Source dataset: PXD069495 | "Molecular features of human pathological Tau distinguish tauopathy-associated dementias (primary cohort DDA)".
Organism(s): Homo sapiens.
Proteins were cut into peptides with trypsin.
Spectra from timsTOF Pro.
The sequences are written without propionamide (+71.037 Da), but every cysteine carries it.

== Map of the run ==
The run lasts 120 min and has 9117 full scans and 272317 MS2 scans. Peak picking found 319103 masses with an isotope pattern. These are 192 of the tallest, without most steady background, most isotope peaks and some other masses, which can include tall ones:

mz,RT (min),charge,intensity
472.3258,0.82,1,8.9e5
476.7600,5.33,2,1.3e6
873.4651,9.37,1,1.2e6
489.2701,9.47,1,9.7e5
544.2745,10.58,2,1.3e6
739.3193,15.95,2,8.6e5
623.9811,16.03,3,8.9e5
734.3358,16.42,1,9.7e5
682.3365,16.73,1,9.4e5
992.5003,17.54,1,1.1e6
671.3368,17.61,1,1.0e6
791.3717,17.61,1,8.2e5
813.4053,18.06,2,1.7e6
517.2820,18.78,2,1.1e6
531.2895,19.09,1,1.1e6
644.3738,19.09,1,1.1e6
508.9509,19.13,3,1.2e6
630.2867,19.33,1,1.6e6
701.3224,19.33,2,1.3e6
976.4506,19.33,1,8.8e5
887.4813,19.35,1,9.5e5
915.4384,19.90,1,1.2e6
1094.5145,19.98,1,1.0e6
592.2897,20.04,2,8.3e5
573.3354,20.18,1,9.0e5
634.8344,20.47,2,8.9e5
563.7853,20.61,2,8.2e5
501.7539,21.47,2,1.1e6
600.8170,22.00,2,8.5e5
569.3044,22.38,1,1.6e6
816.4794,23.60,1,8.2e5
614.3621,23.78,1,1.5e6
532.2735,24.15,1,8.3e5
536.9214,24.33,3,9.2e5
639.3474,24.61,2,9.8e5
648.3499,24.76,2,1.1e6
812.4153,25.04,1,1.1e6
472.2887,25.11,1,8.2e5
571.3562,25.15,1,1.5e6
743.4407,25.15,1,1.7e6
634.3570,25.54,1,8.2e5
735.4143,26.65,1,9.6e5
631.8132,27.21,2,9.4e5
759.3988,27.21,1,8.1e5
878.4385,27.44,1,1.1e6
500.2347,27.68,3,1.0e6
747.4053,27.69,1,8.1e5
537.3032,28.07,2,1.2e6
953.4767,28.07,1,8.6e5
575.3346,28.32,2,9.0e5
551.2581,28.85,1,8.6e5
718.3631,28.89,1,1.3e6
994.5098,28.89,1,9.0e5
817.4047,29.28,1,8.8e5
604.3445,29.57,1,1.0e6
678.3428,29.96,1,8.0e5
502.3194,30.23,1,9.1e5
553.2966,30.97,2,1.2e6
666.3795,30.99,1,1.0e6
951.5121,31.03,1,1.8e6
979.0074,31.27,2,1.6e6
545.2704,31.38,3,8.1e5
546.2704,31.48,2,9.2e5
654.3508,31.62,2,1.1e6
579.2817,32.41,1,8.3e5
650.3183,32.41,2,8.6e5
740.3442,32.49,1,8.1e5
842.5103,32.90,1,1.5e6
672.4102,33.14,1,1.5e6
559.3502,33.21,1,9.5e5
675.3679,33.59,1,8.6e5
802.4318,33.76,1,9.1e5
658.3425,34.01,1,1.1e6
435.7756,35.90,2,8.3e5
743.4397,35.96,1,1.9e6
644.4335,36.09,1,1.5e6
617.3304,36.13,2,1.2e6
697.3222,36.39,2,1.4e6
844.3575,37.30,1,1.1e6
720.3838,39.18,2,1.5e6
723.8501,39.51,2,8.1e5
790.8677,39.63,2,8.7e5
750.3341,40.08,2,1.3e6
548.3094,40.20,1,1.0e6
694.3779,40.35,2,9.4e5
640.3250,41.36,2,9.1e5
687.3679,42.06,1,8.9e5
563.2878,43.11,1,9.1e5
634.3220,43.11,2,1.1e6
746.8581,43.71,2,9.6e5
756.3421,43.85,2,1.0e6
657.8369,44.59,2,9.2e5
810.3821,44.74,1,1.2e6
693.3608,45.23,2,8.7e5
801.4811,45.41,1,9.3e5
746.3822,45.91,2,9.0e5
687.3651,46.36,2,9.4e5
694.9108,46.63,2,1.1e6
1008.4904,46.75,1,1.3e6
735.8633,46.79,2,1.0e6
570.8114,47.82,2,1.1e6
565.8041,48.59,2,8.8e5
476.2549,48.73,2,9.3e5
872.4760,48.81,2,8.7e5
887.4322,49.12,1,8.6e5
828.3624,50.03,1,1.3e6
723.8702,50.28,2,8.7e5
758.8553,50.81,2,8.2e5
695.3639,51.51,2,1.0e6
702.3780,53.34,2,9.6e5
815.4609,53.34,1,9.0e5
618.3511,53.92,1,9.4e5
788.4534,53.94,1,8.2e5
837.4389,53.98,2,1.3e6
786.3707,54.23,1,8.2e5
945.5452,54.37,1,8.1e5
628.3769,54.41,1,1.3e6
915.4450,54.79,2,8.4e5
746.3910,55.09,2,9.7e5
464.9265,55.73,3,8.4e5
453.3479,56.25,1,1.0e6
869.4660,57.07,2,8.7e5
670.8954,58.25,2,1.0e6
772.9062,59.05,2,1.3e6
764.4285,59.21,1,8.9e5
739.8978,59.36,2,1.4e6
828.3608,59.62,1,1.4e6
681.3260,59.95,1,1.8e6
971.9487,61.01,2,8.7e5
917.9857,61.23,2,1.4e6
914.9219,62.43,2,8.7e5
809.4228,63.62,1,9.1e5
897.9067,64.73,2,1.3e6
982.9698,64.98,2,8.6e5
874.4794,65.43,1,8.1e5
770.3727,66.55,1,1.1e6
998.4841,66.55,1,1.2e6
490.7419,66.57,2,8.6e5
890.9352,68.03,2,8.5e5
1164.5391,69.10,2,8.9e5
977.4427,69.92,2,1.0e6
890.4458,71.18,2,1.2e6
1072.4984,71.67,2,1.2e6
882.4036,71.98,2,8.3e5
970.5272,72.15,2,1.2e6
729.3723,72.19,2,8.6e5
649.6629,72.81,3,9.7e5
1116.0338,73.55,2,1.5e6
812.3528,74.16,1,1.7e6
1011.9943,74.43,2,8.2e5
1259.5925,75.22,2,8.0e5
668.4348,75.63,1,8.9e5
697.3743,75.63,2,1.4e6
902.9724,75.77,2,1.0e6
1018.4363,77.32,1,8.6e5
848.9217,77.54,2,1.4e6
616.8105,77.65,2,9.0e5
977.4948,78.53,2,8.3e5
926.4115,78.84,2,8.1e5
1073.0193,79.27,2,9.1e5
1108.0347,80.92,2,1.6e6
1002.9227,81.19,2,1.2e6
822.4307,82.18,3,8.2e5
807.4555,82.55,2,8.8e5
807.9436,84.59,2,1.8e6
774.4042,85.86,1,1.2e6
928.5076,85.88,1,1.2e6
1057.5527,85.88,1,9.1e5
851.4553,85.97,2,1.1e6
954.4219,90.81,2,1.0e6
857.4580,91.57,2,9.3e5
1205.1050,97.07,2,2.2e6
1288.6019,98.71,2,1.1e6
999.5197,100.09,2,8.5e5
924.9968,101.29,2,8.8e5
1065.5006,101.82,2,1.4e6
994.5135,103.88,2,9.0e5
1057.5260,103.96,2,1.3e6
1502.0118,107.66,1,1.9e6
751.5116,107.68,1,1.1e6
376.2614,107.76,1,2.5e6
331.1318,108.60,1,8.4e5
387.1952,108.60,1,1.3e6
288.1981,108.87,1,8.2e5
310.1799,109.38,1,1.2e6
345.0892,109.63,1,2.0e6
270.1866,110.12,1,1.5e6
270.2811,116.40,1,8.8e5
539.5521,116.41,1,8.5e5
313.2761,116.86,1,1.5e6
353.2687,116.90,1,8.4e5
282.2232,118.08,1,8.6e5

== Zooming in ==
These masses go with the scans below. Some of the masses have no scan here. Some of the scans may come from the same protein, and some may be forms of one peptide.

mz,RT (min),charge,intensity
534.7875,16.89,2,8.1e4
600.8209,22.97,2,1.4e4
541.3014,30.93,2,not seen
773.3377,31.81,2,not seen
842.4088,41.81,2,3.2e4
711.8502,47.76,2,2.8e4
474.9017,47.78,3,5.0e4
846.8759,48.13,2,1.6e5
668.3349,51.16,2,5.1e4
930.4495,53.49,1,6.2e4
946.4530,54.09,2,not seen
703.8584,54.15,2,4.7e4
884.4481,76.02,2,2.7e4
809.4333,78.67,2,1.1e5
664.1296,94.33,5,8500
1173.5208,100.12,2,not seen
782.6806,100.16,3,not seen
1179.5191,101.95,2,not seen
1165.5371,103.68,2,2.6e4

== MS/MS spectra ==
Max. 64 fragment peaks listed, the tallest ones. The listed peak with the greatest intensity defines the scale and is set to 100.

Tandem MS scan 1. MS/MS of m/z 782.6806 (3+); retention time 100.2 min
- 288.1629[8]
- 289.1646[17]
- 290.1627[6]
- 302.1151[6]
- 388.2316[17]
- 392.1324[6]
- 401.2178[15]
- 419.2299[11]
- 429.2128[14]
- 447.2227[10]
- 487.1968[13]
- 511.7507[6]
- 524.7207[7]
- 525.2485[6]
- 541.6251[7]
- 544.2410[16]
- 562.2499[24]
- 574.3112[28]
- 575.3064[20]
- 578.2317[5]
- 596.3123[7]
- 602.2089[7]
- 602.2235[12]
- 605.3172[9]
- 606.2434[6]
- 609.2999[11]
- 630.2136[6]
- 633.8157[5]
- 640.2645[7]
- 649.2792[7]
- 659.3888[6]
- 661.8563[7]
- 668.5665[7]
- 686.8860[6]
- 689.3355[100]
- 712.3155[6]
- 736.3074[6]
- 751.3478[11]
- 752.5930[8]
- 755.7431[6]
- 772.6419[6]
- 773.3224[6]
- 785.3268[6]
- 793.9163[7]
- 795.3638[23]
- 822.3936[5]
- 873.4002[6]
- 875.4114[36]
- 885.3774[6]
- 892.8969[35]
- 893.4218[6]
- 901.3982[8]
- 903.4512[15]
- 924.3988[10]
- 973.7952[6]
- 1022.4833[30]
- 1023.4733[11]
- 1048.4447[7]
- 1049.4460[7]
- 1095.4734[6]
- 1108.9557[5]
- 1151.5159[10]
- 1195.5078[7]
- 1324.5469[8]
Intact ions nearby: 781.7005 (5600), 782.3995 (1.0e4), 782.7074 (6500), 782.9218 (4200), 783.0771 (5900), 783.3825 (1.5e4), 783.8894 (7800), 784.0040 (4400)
Ions assigned: 289.1646 y3 +GGR | 388.2316 y4 +V | 574.3112 y5 +W | 689.3355 y6 +D | 875.4114 y7 +W | 1022.4833 y8 +F | 511.7507 y8^2+ | 1151.5159 y9 +E | 892.8969 y14^2+ | 447.2227 b4 | 562.2499 b5 +D | 901.3982 b8 +PQN | 1048.4447 b9 +M(ox) | 1195.5078 b10 +F | 1324.5469 b11 +E | 429.2128 b4-H2O | 544.2410 b5-H2O | 419.2299 a4 | 302.1151 WD internal | 487.1968 PQNM(ox) internal | 1049.4460 b9 iso1
ID: EFGIDPQNM(ox)FEFWDWVGGR, probability 0.99
Protein: Glucose-6-phosphate isomerase (GPI, P06744)

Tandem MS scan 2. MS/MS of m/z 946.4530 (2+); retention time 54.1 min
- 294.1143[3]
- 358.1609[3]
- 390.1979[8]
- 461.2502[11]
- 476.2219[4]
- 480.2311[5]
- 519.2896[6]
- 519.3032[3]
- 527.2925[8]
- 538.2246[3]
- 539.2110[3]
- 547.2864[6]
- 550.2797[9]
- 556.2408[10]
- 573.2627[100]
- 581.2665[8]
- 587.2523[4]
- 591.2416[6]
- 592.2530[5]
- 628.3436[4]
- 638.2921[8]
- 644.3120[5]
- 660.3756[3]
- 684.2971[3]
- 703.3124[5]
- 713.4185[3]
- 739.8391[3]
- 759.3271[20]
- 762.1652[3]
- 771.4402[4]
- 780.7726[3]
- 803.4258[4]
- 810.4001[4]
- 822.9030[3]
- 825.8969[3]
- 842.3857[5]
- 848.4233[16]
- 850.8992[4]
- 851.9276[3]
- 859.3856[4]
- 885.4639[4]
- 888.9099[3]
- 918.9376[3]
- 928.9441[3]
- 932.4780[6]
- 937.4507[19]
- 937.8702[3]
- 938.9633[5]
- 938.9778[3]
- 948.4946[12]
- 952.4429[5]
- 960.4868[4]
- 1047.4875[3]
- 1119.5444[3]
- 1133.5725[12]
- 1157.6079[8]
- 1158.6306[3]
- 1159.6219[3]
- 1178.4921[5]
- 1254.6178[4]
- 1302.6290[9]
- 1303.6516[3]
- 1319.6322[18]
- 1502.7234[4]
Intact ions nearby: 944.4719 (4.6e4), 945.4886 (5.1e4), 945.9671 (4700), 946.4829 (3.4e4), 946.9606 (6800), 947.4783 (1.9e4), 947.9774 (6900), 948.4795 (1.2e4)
Ions assigned: 573.2627 y6 | 759.3271 y8 +GE | 1254.6178 y12 | 581.2665 b5 | 638.2921 b6 +G | 848.4233 b8 +PI | 1133.5725 b10 +VW | 1319.6322 b12 +GE | 556.2408 y6-NH3 | 684.2971 y7-H2O | 937.4507 precursor-H2O^2+
ID: VDHQTGPIVWGEPGTNGQ, probability 0.85
Protein: Glucose-6-phosphate isomerase (GPI, P06744)

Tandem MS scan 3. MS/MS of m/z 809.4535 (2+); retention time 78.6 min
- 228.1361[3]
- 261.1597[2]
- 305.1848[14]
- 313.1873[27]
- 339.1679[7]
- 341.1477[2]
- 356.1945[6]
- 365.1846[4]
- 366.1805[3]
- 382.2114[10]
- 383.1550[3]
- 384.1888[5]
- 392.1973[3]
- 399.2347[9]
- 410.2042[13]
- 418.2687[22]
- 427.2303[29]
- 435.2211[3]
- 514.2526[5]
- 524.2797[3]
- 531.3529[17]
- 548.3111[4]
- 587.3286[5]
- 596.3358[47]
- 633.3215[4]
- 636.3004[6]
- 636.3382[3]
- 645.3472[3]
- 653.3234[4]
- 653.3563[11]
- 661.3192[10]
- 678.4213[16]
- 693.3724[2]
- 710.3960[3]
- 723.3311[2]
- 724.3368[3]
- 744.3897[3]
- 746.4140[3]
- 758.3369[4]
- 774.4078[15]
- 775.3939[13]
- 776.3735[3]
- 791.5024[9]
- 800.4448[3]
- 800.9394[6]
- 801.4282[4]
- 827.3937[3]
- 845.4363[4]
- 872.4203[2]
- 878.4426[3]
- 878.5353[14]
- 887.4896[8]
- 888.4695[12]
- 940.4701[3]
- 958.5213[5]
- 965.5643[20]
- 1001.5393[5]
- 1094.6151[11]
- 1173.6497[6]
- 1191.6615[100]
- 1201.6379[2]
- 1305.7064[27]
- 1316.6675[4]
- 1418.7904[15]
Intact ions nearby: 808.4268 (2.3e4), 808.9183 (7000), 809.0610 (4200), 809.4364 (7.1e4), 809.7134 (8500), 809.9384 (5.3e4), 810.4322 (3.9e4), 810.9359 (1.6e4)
Ions assigned: 305.1848 y3 +ASK | 418.2687 y4 +I | 531.3529 y5 +I | 678.4213 y6 +F | 791.5024 y7 +L | 878.5353 y8 +S | 965.5643 y9 +S | 1094.6151 y10 +E | 1191.6615 y11 +P | 596.3358 y11^2+ | 1305.7064 y12 +N | 653.3563 y12^2+ | 1418.7904 y13 +L | 313.1873 b3 +AQL | 427.2303 b4 +N | 524.2797 b5 +P | 653.3234 b6 +E | 827.3937 b8 +SS | 940.4701 b9 +L | 1173.6497 y11-H2O | 587.3286 y11-H2O^2+ | 410.2042 b4-NH3 | 636.3004 b6-NH3 | 723.3311 b7-NH3 | 399.2347 a4 | 800.4448 precursor-H2O^2+ | 800.9394 precursor-NH3^2+ | 228.1361 LN internal | 261.1597 LF internal | 341.1477 NPE internal | 356.1945 QLN internal | 435.2211 SSLF internal | 514.2526 PESSL internal | 661.3192 PESSLF internal
ID: AQLNPESSLFIIASK, probability 0.99
Protein: Glucose-6-phosphate isomerase (GPI, P06744)

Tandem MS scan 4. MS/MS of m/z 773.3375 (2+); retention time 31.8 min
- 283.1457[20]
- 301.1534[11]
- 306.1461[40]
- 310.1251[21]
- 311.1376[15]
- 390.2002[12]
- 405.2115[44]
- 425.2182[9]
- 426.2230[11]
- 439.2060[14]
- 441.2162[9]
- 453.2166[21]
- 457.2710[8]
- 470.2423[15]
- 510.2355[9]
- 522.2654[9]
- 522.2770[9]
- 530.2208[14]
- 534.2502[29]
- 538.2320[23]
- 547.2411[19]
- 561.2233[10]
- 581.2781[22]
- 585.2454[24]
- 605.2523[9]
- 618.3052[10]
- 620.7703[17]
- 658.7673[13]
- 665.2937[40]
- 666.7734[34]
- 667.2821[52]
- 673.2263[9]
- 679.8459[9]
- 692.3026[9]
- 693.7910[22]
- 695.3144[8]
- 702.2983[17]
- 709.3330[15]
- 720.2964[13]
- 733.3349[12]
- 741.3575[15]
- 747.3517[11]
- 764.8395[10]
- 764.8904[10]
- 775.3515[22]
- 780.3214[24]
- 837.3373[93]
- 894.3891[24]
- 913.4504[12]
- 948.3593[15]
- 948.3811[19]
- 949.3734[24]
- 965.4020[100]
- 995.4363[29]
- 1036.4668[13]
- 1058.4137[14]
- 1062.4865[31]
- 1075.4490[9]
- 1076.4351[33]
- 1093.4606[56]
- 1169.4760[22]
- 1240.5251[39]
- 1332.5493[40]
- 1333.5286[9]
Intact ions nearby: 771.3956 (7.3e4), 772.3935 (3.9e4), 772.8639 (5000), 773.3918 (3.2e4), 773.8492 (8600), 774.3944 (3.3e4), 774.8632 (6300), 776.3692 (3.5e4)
Ions assigned: 405.2115 y4 | 534.2502 y5 +E | 665.2937 y6 +M | 780.3214 y7 +D | 837.3373 y8 +G | 965.4020 y9 +Q | 1093.4606 y10 +Q | 547.2411 y10^2+ | 1240.5251 y11 +F | 620.7703 y11^2+ | 702.2983 y12^2+ +Y | 306.1461 b3 +AAY | 453.2166 b4 +F | 581.2781 b5 +Q | 709.3330 b6 +Q | 301.1534 y3-NH3 | 948.3811 y9-NH3 | 1075.4490 y10-H2O | 1076.4351 y10-NH3 | 538.2320 y10-H2O^2+ | 693.7910 y12-NH3^2+ | 692.3026 b6-NH3 | 425.2182 a4 | 283.1457 YF-CO internal | 311.1376 YF internal | 510.2355 AYFQ internal
ID: AAYFQQGDMESNGK, probability 0.99
Protein: Glucose-6-phosphate isomerase (GPI, P06744)

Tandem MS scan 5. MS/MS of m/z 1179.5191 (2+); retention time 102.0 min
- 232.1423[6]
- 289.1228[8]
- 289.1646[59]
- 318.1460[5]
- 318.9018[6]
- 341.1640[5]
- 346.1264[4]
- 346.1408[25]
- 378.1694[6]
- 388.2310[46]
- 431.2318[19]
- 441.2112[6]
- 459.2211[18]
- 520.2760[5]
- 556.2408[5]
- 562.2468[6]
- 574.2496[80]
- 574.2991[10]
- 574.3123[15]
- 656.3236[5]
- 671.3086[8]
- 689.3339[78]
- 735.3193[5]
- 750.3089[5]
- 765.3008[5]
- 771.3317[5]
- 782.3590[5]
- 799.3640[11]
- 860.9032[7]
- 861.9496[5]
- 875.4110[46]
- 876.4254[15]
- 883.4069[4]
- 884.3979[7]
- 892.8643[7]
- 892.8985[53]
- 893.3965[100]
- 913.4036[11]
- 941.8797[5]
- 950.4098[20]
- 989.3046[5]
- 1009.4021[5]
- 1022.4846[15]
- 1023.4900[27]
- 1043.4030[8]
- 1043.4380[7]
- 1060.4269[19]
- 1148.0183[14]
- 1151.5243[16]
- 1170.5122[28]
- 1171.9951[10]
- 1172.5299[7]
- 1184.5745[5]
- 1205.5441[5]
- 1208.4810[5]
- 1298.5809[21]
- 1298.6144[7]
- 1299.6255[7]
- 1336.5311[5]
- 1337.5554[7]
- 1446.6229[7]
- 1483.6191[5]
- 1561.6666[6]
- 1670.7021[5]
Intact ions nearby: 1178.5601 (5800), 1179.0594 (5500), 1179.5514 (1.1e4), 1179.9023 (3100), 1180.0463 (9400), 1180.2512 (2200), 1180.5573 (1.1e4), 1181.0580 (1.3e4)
Ions assigned: 232.1423 y2 +GR | 289.1646 y3 +G | 388.2310 y4 +V | 574.3123 y5 +W | 689.3339 y6 +D | 875.4110 y7 +W | 1022.4846 y8 +F | 1151.5243 y9 +E | 1298.5809 y10 +F | 1060.4269 b9 | 1336.5311 b11 +FE | 1483.6191 b12 +F | 1043.4030 b9-NH3 | 1170.5122 precursor-H2O^2+
ID: (fo)-EFGIDPQNMFEFWDWVGGR, probability 0.30
Protein: Glucose-6-phosphate isomerase (GPI, P06744), if the peptide is right

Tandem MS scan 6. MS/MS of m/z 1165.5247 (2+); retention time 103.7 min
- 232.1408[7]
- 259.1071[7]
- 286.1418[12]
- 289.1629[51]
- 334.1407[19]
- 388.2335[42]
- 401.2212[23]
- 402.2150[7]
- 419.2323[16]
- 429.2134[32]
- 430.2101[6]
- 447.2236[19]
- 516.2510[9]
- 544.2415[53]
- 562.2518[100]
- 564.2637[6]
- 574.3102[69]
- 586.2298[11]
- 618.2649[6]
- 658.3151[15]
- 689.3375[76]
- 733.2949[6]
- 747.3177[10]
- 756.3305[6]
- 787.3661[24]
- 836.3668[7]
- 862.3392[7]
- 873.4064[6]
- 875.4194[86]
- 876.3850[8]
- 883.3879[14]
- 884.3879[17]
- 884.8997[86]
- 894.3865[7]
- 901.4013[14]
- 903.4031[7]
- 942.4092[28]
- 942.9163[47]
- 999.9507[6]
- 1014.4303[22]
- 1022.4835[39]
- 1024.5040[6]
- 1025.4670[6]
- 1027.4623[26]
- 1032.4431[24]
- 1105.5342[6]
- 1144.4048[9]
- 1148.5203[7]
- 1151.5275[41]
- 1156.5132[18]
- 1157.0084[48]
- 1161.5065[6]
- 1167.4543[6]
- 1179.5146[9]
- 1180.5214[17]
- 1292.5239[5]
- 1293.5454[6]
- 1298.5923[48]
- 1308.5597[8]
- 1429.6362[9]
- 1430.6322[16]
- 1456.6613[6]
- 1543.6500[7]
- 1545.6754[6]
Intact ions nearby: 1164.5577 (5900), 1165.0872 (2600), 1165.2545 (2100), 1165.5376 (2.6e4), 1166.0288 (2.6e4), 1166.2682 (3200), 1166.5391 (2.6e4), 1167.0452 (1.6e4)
Compared with scan 1, this peptide measures about 15.99 Da lighter. Shared peaks include scan 1's b8, y3, y4, y5, y6, y7, y8 and y9. Moved by the same mass, divided by the ion's charge: that scan's b9 to 1032.4431, b10 to 1179.5146, b11 to 1308.5597, y14^2+ to 884.8997.
Ions assigned: 232.1408 y2 +GR | 289.1629 y3 +G | 388.2335 y4 +V | 574.3102 y5 +W | 689.3375 y6 +D | 875.4194 y7 +W | 1022.4835 y8 +F | 1151.5275 y9 +E | 1298.5923 y10 +F | 1429.6362 y11 +M | 836.3668 y13^2+ +QN | 884.8997 y14^2+ +P | 942.4092 y15^2+ +D | 1027.4623 y17^2+ +GI | 334.1407 b3 +EFG | 447.2236 b4 +I | 562.2518 b5 +D | 787.3661 b7 +PQ | 901.4013 b8 +N | 1032.4431 b9 +M | 1179.5146 b10 +F | 1308.5597 b11 +E | 876.3850 y14-NH3^2+ | 259.1071 b2-H2O | 429.2134 b4-H2O | 544.2415 b5-H2O | 883.3879 b8-H2O | 884.3879 b8-NH3 | 1014.4303 b9-H2O | 1161.5065 b10-H2O | 419.2323 a4 | 873.4064 a8 | 1156.5132 precursor-H2O^2+ | 1157.0084 precursor-NH3^2+ | 286.1418 GID internal | 747.3177 PQNMFE internal | 942.9163 y15^2+ iso1 | 1430.6322 y11 iso1
ID: EFGIDPQNMFEFWDWVGGR, probability 0.99
Protein: Glucose-6-phosphate isomerase (GPI, P06744)

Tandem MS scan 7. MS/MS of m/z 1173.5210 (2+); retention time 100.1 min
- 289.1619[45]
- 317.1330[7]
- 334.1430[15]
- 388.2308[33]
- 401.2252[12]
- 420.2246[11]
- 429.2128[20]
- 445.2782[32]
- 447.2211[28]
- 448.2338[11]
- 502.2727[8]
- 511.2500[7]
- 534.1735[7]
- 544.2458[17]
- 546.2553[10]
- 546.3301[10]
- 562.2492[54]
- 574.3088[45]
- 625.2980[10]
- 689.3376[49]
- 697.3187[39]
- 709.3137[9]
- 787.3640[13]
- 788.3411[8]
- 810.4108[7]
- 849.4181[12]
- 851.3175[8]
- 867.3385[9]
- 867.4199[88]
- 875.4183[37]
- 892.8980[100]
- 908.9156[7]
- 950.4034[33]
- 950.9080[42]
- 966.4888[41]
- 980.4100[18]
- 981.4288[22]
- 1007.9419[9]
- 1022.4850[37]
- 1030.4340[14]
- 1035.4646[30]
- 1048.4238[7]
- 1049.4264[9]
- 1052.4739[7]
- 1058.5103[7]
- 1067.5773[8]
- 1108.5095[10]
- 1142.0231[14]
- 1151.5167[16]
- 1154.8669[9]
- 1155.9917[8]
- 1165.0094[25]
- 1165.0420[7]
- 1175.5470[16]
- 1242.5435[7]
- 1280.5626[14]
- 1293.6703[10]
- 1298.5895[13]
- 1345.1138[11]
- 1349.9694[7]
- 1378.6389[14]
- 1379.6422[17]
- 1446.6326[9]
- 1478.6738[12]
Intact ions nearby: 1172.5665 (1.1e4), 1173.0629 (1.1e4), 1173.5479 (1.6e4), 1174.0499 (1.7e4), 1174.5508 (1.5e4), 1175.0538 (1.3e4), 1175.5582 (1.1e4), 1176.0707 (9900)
The same neutral mass as scan 1, at another charge and at about the same time. Recurring here: scan 1's y3, y4, y5, y6, y7, y8, y9 and y14^2+.
Ions assigned: 289.1619 y3 +GGR | 388.2308 y4 +V | 574.3088 y5 +W | 689.3376 y6 +D | 875.4183 y7 +W | 1022.4850 y8 +F | 1151.5167 y9 +E | 1298.5895 y10 +F | 892.8980 y14^2+ | 950.4034 y15^2+ +D | 1035.4646 y17^2+ +GI | 334.1430 b3 +EFG | 447.2211 b4 +I | 562.2492 b5 +D | 787.3640 b7 +PQ | 429.2128 b4-H2O | 544.2458 b5-H2O | 1030.4340 b9-H2O | 1165.0094 precursor-NH3^2+ | 950.9080 y15^2+ iso1
ID: EFGIDPQNM(ox)FEFWDWVGGR, probability 0.99
Protein: Glucose-6-phosphate isomerase (GPI, P06744)

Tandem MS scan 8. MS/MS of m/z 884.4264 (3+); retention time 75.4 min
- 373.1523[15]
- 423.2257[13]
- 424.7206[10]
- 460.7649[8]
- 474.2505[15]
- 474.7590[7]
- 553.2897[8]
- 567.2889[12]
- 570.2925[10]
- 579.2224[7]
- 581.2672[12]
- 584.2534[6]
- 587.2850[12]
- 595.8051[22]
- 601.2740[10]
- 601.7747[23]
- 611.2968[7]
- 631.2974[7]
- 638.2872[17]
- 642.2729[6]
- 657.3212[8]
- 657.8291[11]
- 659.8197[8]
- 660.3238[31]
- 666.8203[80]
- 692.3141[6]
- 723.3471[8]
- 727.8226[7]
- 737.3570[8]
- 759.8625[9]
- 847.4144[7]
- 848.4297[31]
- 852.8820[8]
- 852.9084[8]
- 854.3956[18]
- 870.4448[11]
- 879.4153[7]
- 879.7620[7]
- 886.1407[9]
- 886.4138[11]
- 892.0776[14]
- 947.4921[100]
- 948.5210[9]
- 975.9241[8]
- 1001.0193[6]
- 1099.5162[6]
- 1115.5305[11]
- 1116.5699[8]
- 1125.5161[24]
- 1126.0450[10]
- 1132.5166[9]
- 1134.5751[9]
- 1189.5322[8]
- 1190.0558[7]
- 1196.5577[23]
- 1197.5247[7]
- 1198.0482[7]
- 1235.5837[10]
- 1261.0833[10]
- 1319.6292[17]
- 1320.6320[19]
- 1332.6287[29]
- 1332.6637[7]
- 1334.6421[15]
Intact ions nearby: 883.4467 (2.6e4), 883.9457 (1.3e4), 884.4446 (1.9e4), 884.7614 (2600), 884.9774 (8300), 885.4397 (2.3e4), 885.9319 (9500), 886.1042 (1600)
Relative to scan 2, the neutral mass is about 759.37 Da heavier. Recurring here: scan 2's b5, b6, b8 and b12. Moved by the same mass: scan 2's y6 to 1332.6287 (y12 here).
Ions assigned: 423.2257 y3 +YQL | 570.2925 y4 +F | 1235.5837 y11 | 1332.6287 y12 +P | 666.8203 y12^2+ | 759.8625 y14^2+ +GE | 852.8820 y15^2+ +W | 581.2672 b5 | 638.2872 b6 +G | 848.4297 b8 +PI | 424.7206 b8^2+ | 947.4921 b9 +V | 474.2505 b9^2+ | 567.2889 b10^2+ +W | 595.8051 b11^2+ +G | 1319.6292 b12 +E | 660.3238 b12^2+ | 737.3570 b14^2+ +PG | 1196.5577 b22^2+ | 587.2850 b11-NH3^2+ | 373.1523 WGE internal | 1320.6320 b12 iso1
ID: VDHQTGPIVWGEPGTNGQHAFYQL, probability 0.99
Protein: Glucose-6-phosphate isomerase (GPI, P06744)

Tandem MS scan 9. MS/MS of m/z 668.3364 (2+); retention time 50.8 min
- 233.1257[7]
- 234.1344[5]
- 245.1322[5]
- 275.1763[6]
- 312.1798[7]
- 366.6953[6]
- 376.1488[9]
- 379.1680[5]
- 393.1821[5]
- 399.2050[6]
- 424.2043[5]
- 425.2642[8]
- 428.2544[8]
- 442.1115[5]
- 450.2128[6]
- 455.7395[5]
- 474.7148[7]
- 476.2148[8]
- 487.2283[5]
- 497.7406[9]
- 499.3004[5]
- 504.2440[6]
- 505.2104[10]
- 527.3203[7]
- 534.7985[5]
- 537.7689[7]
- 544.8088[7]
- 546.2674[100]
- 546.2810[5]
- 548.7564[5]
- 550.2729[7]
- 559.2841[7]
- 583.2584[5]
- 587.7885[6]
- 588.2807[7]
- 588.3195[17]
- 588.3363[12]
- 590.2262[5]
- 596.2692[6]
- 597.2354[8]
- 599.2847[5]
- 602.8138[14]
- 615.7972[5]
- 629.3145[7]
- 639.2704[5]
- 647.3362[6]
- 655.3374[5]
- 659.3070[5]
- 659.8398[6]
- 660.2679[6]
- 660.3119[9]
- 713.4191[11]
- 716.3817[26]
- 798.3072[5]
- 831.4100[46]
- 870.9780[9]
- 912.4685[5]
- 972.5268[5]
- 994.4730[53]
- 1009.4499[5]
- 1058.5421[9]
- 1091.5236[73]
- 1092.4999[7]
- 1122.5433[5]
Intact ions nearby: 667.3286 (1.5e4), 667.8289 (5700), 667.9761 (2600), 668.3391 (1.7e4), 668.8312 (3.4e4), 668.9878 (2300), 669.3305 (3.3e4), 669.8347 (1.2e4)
Ions assigned: 312.1798 y2 +HR | 425.2642 y3 +L | 588.3195 y4 +Y | 716.3817 y5 +Q | 831.4100 y6 +D | 994.4730 y7 +Y | 497.7406 y7^2+ | 1091.5236 y8 +P | 546.2674 y8^2+ | 602.8138 y9^2+ +L | 245.1322 b2 +ML | 487.2283 b4-H2O | 376.1488 PYD internal
ID: MLPYDQYLHR, probability 0.99
Protein: Glucose-6-phosphate isomerase (GPI, P06744)

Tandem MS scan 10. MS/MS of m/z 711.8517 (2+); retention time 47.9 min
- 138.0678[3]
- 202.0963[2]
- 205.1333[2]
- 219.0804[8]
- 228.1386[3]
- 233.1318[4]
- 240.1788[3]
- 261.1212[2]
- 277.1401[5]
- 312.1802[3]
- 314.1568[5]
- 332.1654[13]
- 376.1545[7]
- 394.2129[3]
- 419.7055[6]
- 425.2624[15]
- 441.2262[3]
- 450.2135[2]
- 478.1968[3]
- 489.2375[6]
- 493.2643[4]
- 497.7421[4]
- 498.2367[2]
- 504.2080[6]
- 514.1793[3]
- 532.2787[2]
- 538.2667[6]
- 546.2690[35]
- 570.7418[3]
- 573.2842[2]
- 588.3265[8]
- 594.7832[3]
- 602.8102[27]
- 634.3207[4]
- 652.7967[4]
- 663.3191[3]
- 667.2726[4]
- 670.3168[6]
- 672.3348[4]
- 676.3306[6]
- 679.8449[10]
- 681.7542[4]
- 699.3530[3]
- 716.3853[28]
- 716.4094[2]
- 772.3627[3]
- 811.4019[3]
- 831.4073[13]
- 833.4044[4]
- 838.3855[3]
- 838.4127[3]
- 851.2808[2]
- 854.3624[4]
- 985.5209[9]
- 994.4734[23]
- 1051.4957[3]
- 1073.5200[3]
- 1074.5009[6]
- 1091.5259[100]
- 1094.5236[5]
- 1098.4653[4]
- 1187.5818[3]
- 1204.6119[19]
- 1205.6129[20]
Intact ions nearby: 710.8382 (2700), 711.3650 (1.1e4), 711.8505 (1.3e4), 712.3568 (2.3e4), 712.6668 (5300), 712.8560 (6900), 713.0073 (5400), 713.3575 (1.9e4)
Relative to scan 9, the neutral mass is about 87.03 Da heavier. Recurring here: that scan's y4, y5, y6, y7, y7^2+, y8, y8^2+ and y9^2+. Moved by the same mass: that scan's b2 to 332.1654 (b3 here).
Ions assigned: 312.1802 y2 +HR | 425.2624 y3 +L | 588.3265 y4 +Y | 716.3853 y5 +Q | 831.4073 y6 +D | 994.4734 y7 +Y | 497.7421 y7^2+ | 1091.5259 y8 +P | 546.2690 y8^2+ | 1204.6119 y9 +L | 602.8102 y9^2+ | 676.3306 y10^2+ +M(ox) | 219.0804 b2 +AM(ox) | 332.1654 b3 +L | 699.3530 y5-NH3 | 1073.5200 y8-H2O | 1074.5009 y8-NH3 | 1187.5818 y9-NH3 | 314.1568 b3-H2O | 679.8449 precursor-CH4SO^2+ | 489.2375 LPYD internal | 504.2080 PYDQ internal | 667.2726 PYDQY internal | 1205.6129 y9 iso1
ID: AM(ox)LPYDQYLHR, probability 0.99
Protein: Glucose-6-phosphate isomerase (GPI, P06744)

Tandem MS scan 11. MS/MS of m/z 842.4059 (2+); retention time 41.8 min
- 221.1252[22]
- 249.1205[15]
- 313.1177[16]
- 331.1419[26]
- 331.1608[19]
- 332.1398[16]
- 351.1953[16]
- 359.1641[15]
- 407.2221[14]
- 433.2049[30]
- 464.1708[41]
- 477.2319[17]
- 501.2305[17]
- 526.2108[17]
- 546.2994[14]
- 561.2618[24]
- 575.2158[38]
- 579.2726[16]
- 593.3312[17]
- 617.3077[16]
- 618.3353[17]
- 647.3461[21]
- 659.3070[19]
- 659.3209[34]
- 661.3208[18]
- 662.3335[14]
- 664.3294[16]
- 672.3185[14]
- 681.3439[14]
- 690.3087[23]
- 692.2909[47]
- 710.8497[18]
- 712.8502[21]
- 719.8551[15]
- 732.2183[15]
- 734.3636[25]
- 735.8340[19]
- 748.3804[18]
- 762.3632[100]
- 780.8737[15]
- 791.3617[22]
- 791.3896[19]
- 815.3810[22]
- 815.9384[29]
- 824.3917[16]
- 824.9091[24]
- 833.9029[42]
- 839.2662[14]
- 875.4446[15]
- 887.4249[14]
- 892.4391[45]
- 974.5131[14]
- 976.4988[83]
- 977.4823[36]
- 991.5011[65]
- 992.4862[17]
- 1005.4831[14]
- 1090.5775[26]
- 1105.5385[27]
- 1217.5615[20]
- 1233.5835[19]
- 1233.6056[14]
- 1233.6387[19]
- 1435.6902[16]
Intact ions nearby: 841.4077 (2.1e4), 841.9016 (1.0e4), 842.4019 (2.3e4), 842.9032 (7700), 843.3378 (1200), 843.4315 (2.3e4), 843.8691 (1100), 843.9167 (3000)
Ions assigned: 661.3208 y6 | 762.3632 y7 +T | 875.4446 y8 +I | 976.4988 y9 +T | 1105.5385 y10 +E | 1233.6056 y11 +Q | 617.3077 y11^2+ | 1435.6902 y13 +TT | 249.1205 b2 +TF | 579.2726 b5 +TTQ | 659.3070 y12-NH3^2+ | 433.2049 b4-H2O | 561.2618 b5-H2O | 690.3087 b6-H2O | 791.3617 b7-H2O | 1005.4831 b9-H2O | 221.1252 a2 | 833.9029 precursor-NH3^2+ | 331.1608 TTQ internal
ID: TFTTQETITNAET(fo)AK, probability 0.80
Protein: Glucose-6-phosphate isomerase (GPI, P06744), if the peptide is right

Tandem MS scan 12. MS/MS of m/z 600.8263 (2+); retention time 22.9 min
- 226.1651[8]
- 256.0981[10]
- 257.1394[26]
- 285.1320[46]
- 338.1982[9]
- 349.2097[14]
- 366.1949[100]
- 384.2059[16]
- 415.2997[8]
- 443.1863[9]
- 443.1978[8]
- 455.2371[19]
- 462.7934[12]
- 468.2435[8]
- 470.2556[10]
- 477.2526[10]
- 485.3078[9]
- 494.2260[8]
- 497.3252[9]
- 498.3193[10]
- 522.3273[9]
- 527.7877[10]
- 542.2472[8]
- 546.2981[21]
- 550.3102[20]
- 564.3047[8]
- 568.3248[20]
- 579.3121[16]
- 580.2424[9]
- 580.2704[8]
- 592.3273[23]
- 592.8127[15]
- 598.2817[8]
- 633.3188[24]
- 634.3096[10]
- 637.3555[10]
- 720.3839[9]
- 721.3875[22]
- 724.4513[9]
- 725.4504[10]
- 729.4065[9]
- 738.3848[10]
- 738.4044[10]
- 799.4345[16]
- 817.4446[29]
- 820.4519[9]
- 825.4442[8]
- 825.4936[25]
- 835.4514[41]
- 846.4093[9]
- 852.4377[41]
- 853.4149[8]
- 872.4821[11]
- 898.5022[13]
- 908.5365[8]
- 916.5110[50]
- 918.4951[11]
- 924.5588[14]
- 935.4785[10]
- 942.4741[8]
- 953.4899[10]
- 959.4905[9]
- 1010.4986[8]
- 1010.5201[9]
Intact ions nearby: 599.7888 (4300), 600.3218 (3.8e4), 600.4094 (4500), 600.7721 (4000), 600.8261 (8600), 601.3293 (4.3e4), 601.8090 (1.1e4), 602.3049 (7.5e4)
Ions assigned: 349.2097 y3 +TTK | 564.3047 y5 +TN | 633.3188 y6 +S(-h2o) | 817.4446 y8 +AL | 916.5110 y9 +V | 285.1320 b2 +HF | 384.2059 b3 +V | 455.2371 b4 +A | 568.3248 b5 +L | 637.3555 b6 +S(-h2o) | 738.3848 b7 +T | 852.4377 b8 +N | 953.4899 b9 +T | 477.2526 b9^2+ | 546.2981 y5-H2O | 799.4345 y8-H2O | 898.5022 y9-H2O | 366.1949 b3-H2O | 550.3102 b5-H2O | 720.3839 b7-H2O | 935.4785 b9-H2O | 468.2435 b9-H2O^2+ | 257.1394 a2
ID: HFVALS(-h2o)TNTTK, probability 0.55 / HFVALST(-h2o)NTTK, probability 0.35
Same sequence; the site is what is uncertain.
Protein: Glucose-6-phosphate isomerase (GPI, P06744)

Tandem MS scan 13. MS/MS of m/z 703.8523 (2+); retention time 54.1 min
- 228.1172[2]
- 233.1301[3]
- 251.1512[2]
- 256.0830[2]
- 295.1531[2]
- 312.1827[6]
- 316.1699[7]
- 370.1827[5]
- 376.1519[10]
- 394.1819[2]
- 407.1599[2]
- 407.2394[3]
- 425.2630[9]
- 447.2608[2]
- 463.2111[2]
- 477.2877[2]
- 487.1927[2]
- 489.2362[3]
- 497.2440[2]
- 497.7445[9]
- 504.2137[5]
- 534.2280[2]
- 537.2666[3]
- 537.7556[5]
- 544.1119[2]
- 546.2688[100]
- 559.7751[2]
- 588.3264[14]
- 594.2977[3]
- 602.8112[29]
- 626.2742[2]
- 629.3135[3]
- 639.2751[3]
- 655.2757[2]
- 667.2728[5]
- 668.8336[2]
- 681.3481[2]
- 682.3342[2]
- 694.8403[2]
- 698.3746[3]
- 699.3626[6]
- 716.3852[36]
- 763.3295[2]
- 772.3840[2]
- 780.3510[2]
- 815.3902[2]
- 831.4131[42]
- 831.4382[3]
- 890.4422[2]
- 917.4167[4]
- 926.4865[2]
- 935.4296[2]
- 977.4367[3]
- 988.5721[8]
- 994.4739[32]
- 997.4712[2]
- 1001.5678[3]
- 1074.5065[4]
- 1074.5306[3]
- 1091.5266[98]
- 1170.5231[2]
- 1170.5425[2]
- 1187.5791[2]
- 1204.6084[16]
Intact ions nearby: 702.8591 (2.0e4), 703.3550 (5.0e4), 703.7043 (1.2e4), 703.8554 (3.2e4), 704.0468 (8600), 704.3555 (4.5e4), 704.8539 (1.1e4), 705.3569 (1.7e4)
Against scan 10, the neutral mass is about 16.00 Da lighter. Recurring here: scan 10's y5, y6, y7, y7^2+, y8, y8^2+, y9 and y9^2+. Shifted by that mass: that scan's b3 to 316.1699.
Ions assigned: 312.1827 y2 +HR | 425.2630 y3 +L | 588.3264 y4 +Y | 716.3852 y5 +Q | 831.4131 y6 +D | 994.4739 y7 +Y | 497.7445 y7^2+ | 1091.5266 y8 +P | 546.2688 y8^2+ | 1204.6084 y9 +L | 602.8112 y9^2+ | 316.1699 b3 +AML | 295.1531 y2-NH3 | 699.3626 y5-NH3 | 1074.5065 y8-NH3 | 537.2666 y8-H2O^2+ | 537.7556 y8-NH3^2+ | 1187.5791 y9-NH3 | 594.2977 y9-NH3^2+ | 694.8403 precursor-H2O^2+ | 251.1512 LH internal | 376.1519 PYD internal | 407.1599 YDQ internal | 489.2362 LPYD internal | 504.2137 PYDQ internal | 667.2728 PYDQY internal
ID: AMLPYDQYLHR, probability 0.99
Protein: Glucose-6-phosphate isomerase (GPI, P06744)

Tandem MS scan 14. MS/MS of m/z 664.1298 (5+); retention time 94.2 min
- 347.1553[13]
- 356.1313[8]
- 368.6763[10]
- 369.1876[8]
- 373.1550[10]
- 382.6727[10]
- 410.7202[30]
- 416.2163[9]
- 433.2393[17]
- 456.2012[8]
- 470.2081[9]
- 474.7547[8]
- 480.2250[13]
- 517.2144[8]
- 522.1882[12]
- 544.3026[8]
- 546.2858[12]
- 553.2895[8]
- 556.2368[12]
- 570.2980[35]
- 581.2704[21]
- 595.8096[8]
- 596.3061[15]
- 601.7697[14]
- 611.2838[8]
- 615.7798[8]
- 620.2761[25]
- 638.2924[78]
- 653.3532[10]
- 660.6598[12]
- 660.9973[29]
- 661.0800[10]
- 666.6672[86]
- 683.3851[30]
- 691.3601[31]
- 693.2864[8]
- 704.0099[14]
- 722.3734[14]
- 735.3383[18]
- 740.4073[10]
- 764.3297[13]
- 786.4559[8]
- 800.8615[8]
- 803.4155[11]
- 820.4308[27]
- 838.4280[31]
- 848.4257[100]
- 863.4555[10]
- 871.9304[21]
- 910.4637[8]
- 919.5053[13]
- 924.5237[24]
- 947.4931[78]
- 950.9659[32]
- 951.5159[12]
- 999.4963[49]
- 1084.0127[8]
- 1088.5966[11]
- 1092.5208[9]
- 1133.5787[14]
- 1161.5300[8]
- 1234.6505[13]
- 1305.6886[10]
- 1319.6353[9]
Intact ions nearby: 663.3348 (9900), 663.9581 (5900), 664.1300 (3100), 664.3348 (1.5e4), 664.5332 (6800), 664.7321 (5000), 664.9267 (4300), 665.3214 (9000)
Against scan 8, this peptide measures about 665.36 Da heavier. Shared peaks include scan 8's b5, b6, b8, b9, b11^2+ and b12. Moved by the same mass, divided by the ion's charge: scan 8's y12^2+ to 999.4963 (y18^2+ here), y14^2+ to 1092.5208 (y20^2+ here).
Ions assigned: 433.2393 y4 | 570.2980 y5 +H | 683.3851 y6 +I | 924.5237 y8 +QL | 544.3026 y9^2+ +Y | 1234.6505 y10 +F | 1305.6886 y11 +A | 653.3532 y11^2+ | 871.9304 y15^2+ | 950.9659 y17^2+ +GT | 999.4963 y18^2+ +P | 666.6672 y18^3+ | 1092.5208 y20^2+ +GE | 480.2250 b4 | 581.2704 b5 +T | 638.2924 b6 +G | 735.3383 b7 +P | 848.4257 b8 +I | 947.4931 b9 +V | 1133.5787 b10 +W | 595.8096 b11^2+ +G | 1319.6353 b12 +E | 416.2163 y4-NH3 | 1084.0127 y20-NH3^2+ | 620.2761 b6-H2O | 820.4308 a8 | 556.2368 PGTN(deam)GQ internal
ID: VDHQTGPIVWGEPGTN(deam)GQHAFYQLIHQGTK, probability 0.70 / VDHQTGPIVWGEPGTNGQ(deam)HAFYQLIHQGTK, probability 0.05
Same sequence; the site is what is uncertain.
Protein: Glucose-6-phosphate isomerase (GPI, P06744), if the peptide is right

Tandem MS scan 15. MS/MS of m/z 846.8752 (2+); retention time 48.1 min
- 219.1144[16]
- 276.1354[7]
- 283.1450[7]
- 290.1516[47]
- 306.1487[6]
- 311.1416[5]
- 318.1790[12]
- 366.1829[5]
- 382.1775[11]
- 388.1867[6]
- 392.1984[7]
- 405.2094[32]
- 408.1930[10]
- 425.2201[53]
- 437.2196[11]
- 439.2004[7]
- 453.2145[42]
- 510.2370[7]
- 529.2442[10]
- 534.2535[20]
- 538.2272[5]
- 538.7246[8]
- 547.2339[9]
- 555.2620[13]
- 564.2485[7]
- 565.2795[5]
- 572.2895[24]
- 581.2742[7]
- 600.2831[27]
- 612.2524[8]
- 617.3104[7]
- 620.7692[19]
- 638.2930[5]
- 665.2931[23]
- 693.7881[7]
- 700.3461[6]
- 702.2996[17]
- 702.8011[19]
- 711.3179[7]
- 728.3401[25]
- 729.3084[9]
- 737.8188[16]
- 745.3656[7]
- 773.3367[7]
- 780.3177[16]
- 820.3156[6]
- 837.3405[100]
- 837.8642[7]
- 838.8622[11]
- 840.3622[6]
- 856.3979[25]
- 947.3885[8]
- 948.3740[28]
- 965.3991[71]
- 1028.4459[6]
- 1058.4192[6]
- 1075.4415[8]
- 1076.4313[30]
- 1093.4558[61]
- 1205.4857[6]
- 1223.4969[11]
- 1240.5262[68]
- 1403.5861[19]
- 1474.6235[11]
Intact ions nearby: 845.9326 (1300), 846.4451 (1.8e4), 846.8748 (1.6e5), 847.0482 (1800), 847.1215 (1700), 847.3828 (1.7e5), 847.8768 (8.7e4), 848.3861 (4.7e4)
Against scan 4, this peptide measures about 147.08 Da heavier. Shared peaks include that scan's y7, y8, y9, y10, y10^2+, y11, y11^2+ and y12^2+. Shifted by that mass: that scan's b3 to 453.2145 (b4 here), b4 to 600.2831 (b5 here), b5 to 728.3401 (b6 here), b6 to 856.3979 (b7 here).
Ions assigned: 318.1790 y3 +NGK | 405.2094 y4 +S | 534.2535 y5 +E | 665.2931 y6 +M | 780.3177 y7 +D | 837.3405 y8 +G | 965.3991 y9 +Q | 1093.4558 y10 +Q | 547.2339 y10^2+ | 1240.5262 y11 +F | 620.7692 y11^2+ | 1403.5861 y12 +Y | 702.2996 y12^2+ | 1474.6235 y13 +A | 737.8188 y13^2+ | 773.3367 y14^2+ +A | 219.1144 b2 +FA | 290.1516 b3 +A | 453.2145 b4 +Y | 600.2831 b5 +F | 728.3401 b6 +Q | 856.3979 b7 +Q | 1028.4459 b9 +GD | 388.1867 y4-NH3 | 820.3156 y8-NH3 | 947.3885 y9-H2O | 948.3740 y9-NH3 | 1075.4415 y10-H2O | 1076.4313 y10-NH3 | 538.2272 y10-H2O^2+ | 538.7246 y10-NH3^2+ | 1223.4969 y11-NH3 | 612.2524 y11-NH3^2+ | 693.7881 y12-NH3^2+ | 729.3084 y13-NH3^2+ | 711.3179 b6-NH3 | 425.2201 a4 | 572.2895 a5 | 700.3461 a6 | 837.8642 precursor-H2O^2+ | 276.1354 FQ internal | 283.1450 YF-CO internal | 311.1416 YF internal | 382.1775 AYF internal | 439.2004 YFQ internal | 510.2370 AYFQ internal | 702.8011 y12^2+ iso1
ID: FAAYFQQGDMESNGK, probability 0.99
Protein: Glucose-6-phosphate isomerase (GPI, P06744)

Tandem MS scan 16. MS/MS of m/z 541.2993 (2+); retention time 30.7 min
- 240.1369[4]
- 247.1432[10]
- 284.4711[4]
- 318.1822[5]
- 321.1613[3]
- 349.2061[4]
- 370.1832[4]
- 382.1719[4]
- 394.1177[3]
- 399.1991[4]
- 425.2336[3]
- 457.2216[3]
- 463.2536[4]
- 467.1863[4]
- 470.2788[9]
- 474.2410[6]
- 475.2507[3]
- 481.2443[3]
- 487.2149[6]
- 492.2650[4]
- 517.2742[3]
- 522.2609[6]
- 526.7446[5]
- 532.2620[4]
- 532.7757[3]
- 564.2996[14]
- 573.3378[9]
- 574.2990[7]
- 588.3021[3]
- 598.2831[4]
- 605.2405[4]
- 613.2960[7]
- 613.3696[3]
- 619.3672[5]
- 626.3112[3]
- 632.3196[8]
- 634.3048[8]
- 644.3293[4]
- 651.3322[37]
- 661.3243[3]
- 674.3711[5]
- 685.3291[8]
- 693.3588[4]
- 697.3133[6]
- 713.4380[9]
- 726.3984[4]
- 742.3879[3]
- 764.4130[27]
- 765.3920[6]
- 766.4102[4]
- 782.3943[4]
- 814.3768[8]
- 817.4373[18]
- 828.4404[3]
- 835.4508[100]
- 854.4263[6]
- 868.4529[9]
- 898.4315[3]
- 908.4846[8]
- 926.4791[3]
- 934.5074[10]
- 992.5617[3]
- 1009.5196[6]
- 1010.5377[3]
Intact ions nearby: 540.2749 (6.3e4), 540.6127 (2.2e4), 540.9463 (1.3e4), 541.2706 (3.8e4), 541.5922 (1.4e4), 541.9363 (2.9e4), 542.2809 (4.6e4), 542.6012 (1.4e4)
Ions assigned: 349.2061 y3 +TTK | 463.2536 y4 +N | 564.2996 y5 +T | 651.3322 y6 +S | 764.4130 y7 +L | 835.4508 y8 +A | 934.5074 y9 +V | 247.1432 b2 +FV | 318.1822 b3 +A | 634.3048 y6-NH3 | 817.4373 y8-H2O | 532.7757 precursor-NH3^2+
ID: FVALSTNTTK, probability 0.99
Protein: Glucose-6-phosphate isomerase (GPI, P06744)

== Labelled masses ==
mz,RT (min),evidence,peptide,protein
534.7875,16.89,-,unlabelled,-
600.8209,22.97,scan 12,HFVALS(-h2o)TNTTK (site uncertain),GPI
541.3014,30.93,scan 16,FVALSTNTTK,GPI
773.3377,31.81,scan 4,AAYFQQGDMESNGK,GPI
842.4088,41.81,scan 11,TFTTQETITNAET(fo)AK (uncertain),"GPI, if the peptide is right"
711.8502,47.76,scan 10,AM(ox)LPYDQYLHR,GPI
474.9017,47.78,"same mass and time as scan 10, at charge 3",AM(ox)LPYDQYLHR,GPI
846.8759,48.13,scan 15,FAAYFQQGDMESNGK,GPI
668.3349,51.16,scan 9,MLPYDQYLHR,GPI
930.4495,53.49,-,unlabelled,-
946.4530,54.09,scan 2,VDHQTGPIVWGEPGTNGQ,GPI
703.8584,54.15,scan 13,AMLPYDQYLHR,GPI
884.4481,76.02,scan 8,VDHQTGPIVWGEPGTNGQHAFYQL,GPI
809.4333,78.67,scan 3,AQLNPESSLFIIASK,GPI
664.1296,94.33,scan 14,VDHQTGPIVWGEPGTN(deam)GQHAFYQLIHQGTK (uncertain),"GPI, if the peptide is right"
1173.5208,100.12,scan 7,EFGIDPQNM(ox)FEFWDWVGGR,GPI
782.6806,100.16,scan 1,EFGIDPQNM(ox)FEFWDWVGGR,GPI
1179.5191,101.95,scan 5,(fo)-EFGIDPQNMFEFWDWVGGR (only a guess),"GPI, if the peptide is right"
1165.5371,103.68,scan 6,EFGIDPQNMFEFWDWVGGR,GPI

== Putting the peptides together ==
- Scans 1, 2, 3, 4, 6, 7, 8, 9, 10, 12, 13, 15 and 16: 10 peptides of Glucose-6-phosphate isomerase (GPI, P06744). These scans cover residues 197-211, 242-252, 255-273, 337-362 and 371-394 of its 558 residues. Scans 5, 11 and 14 may belong here too.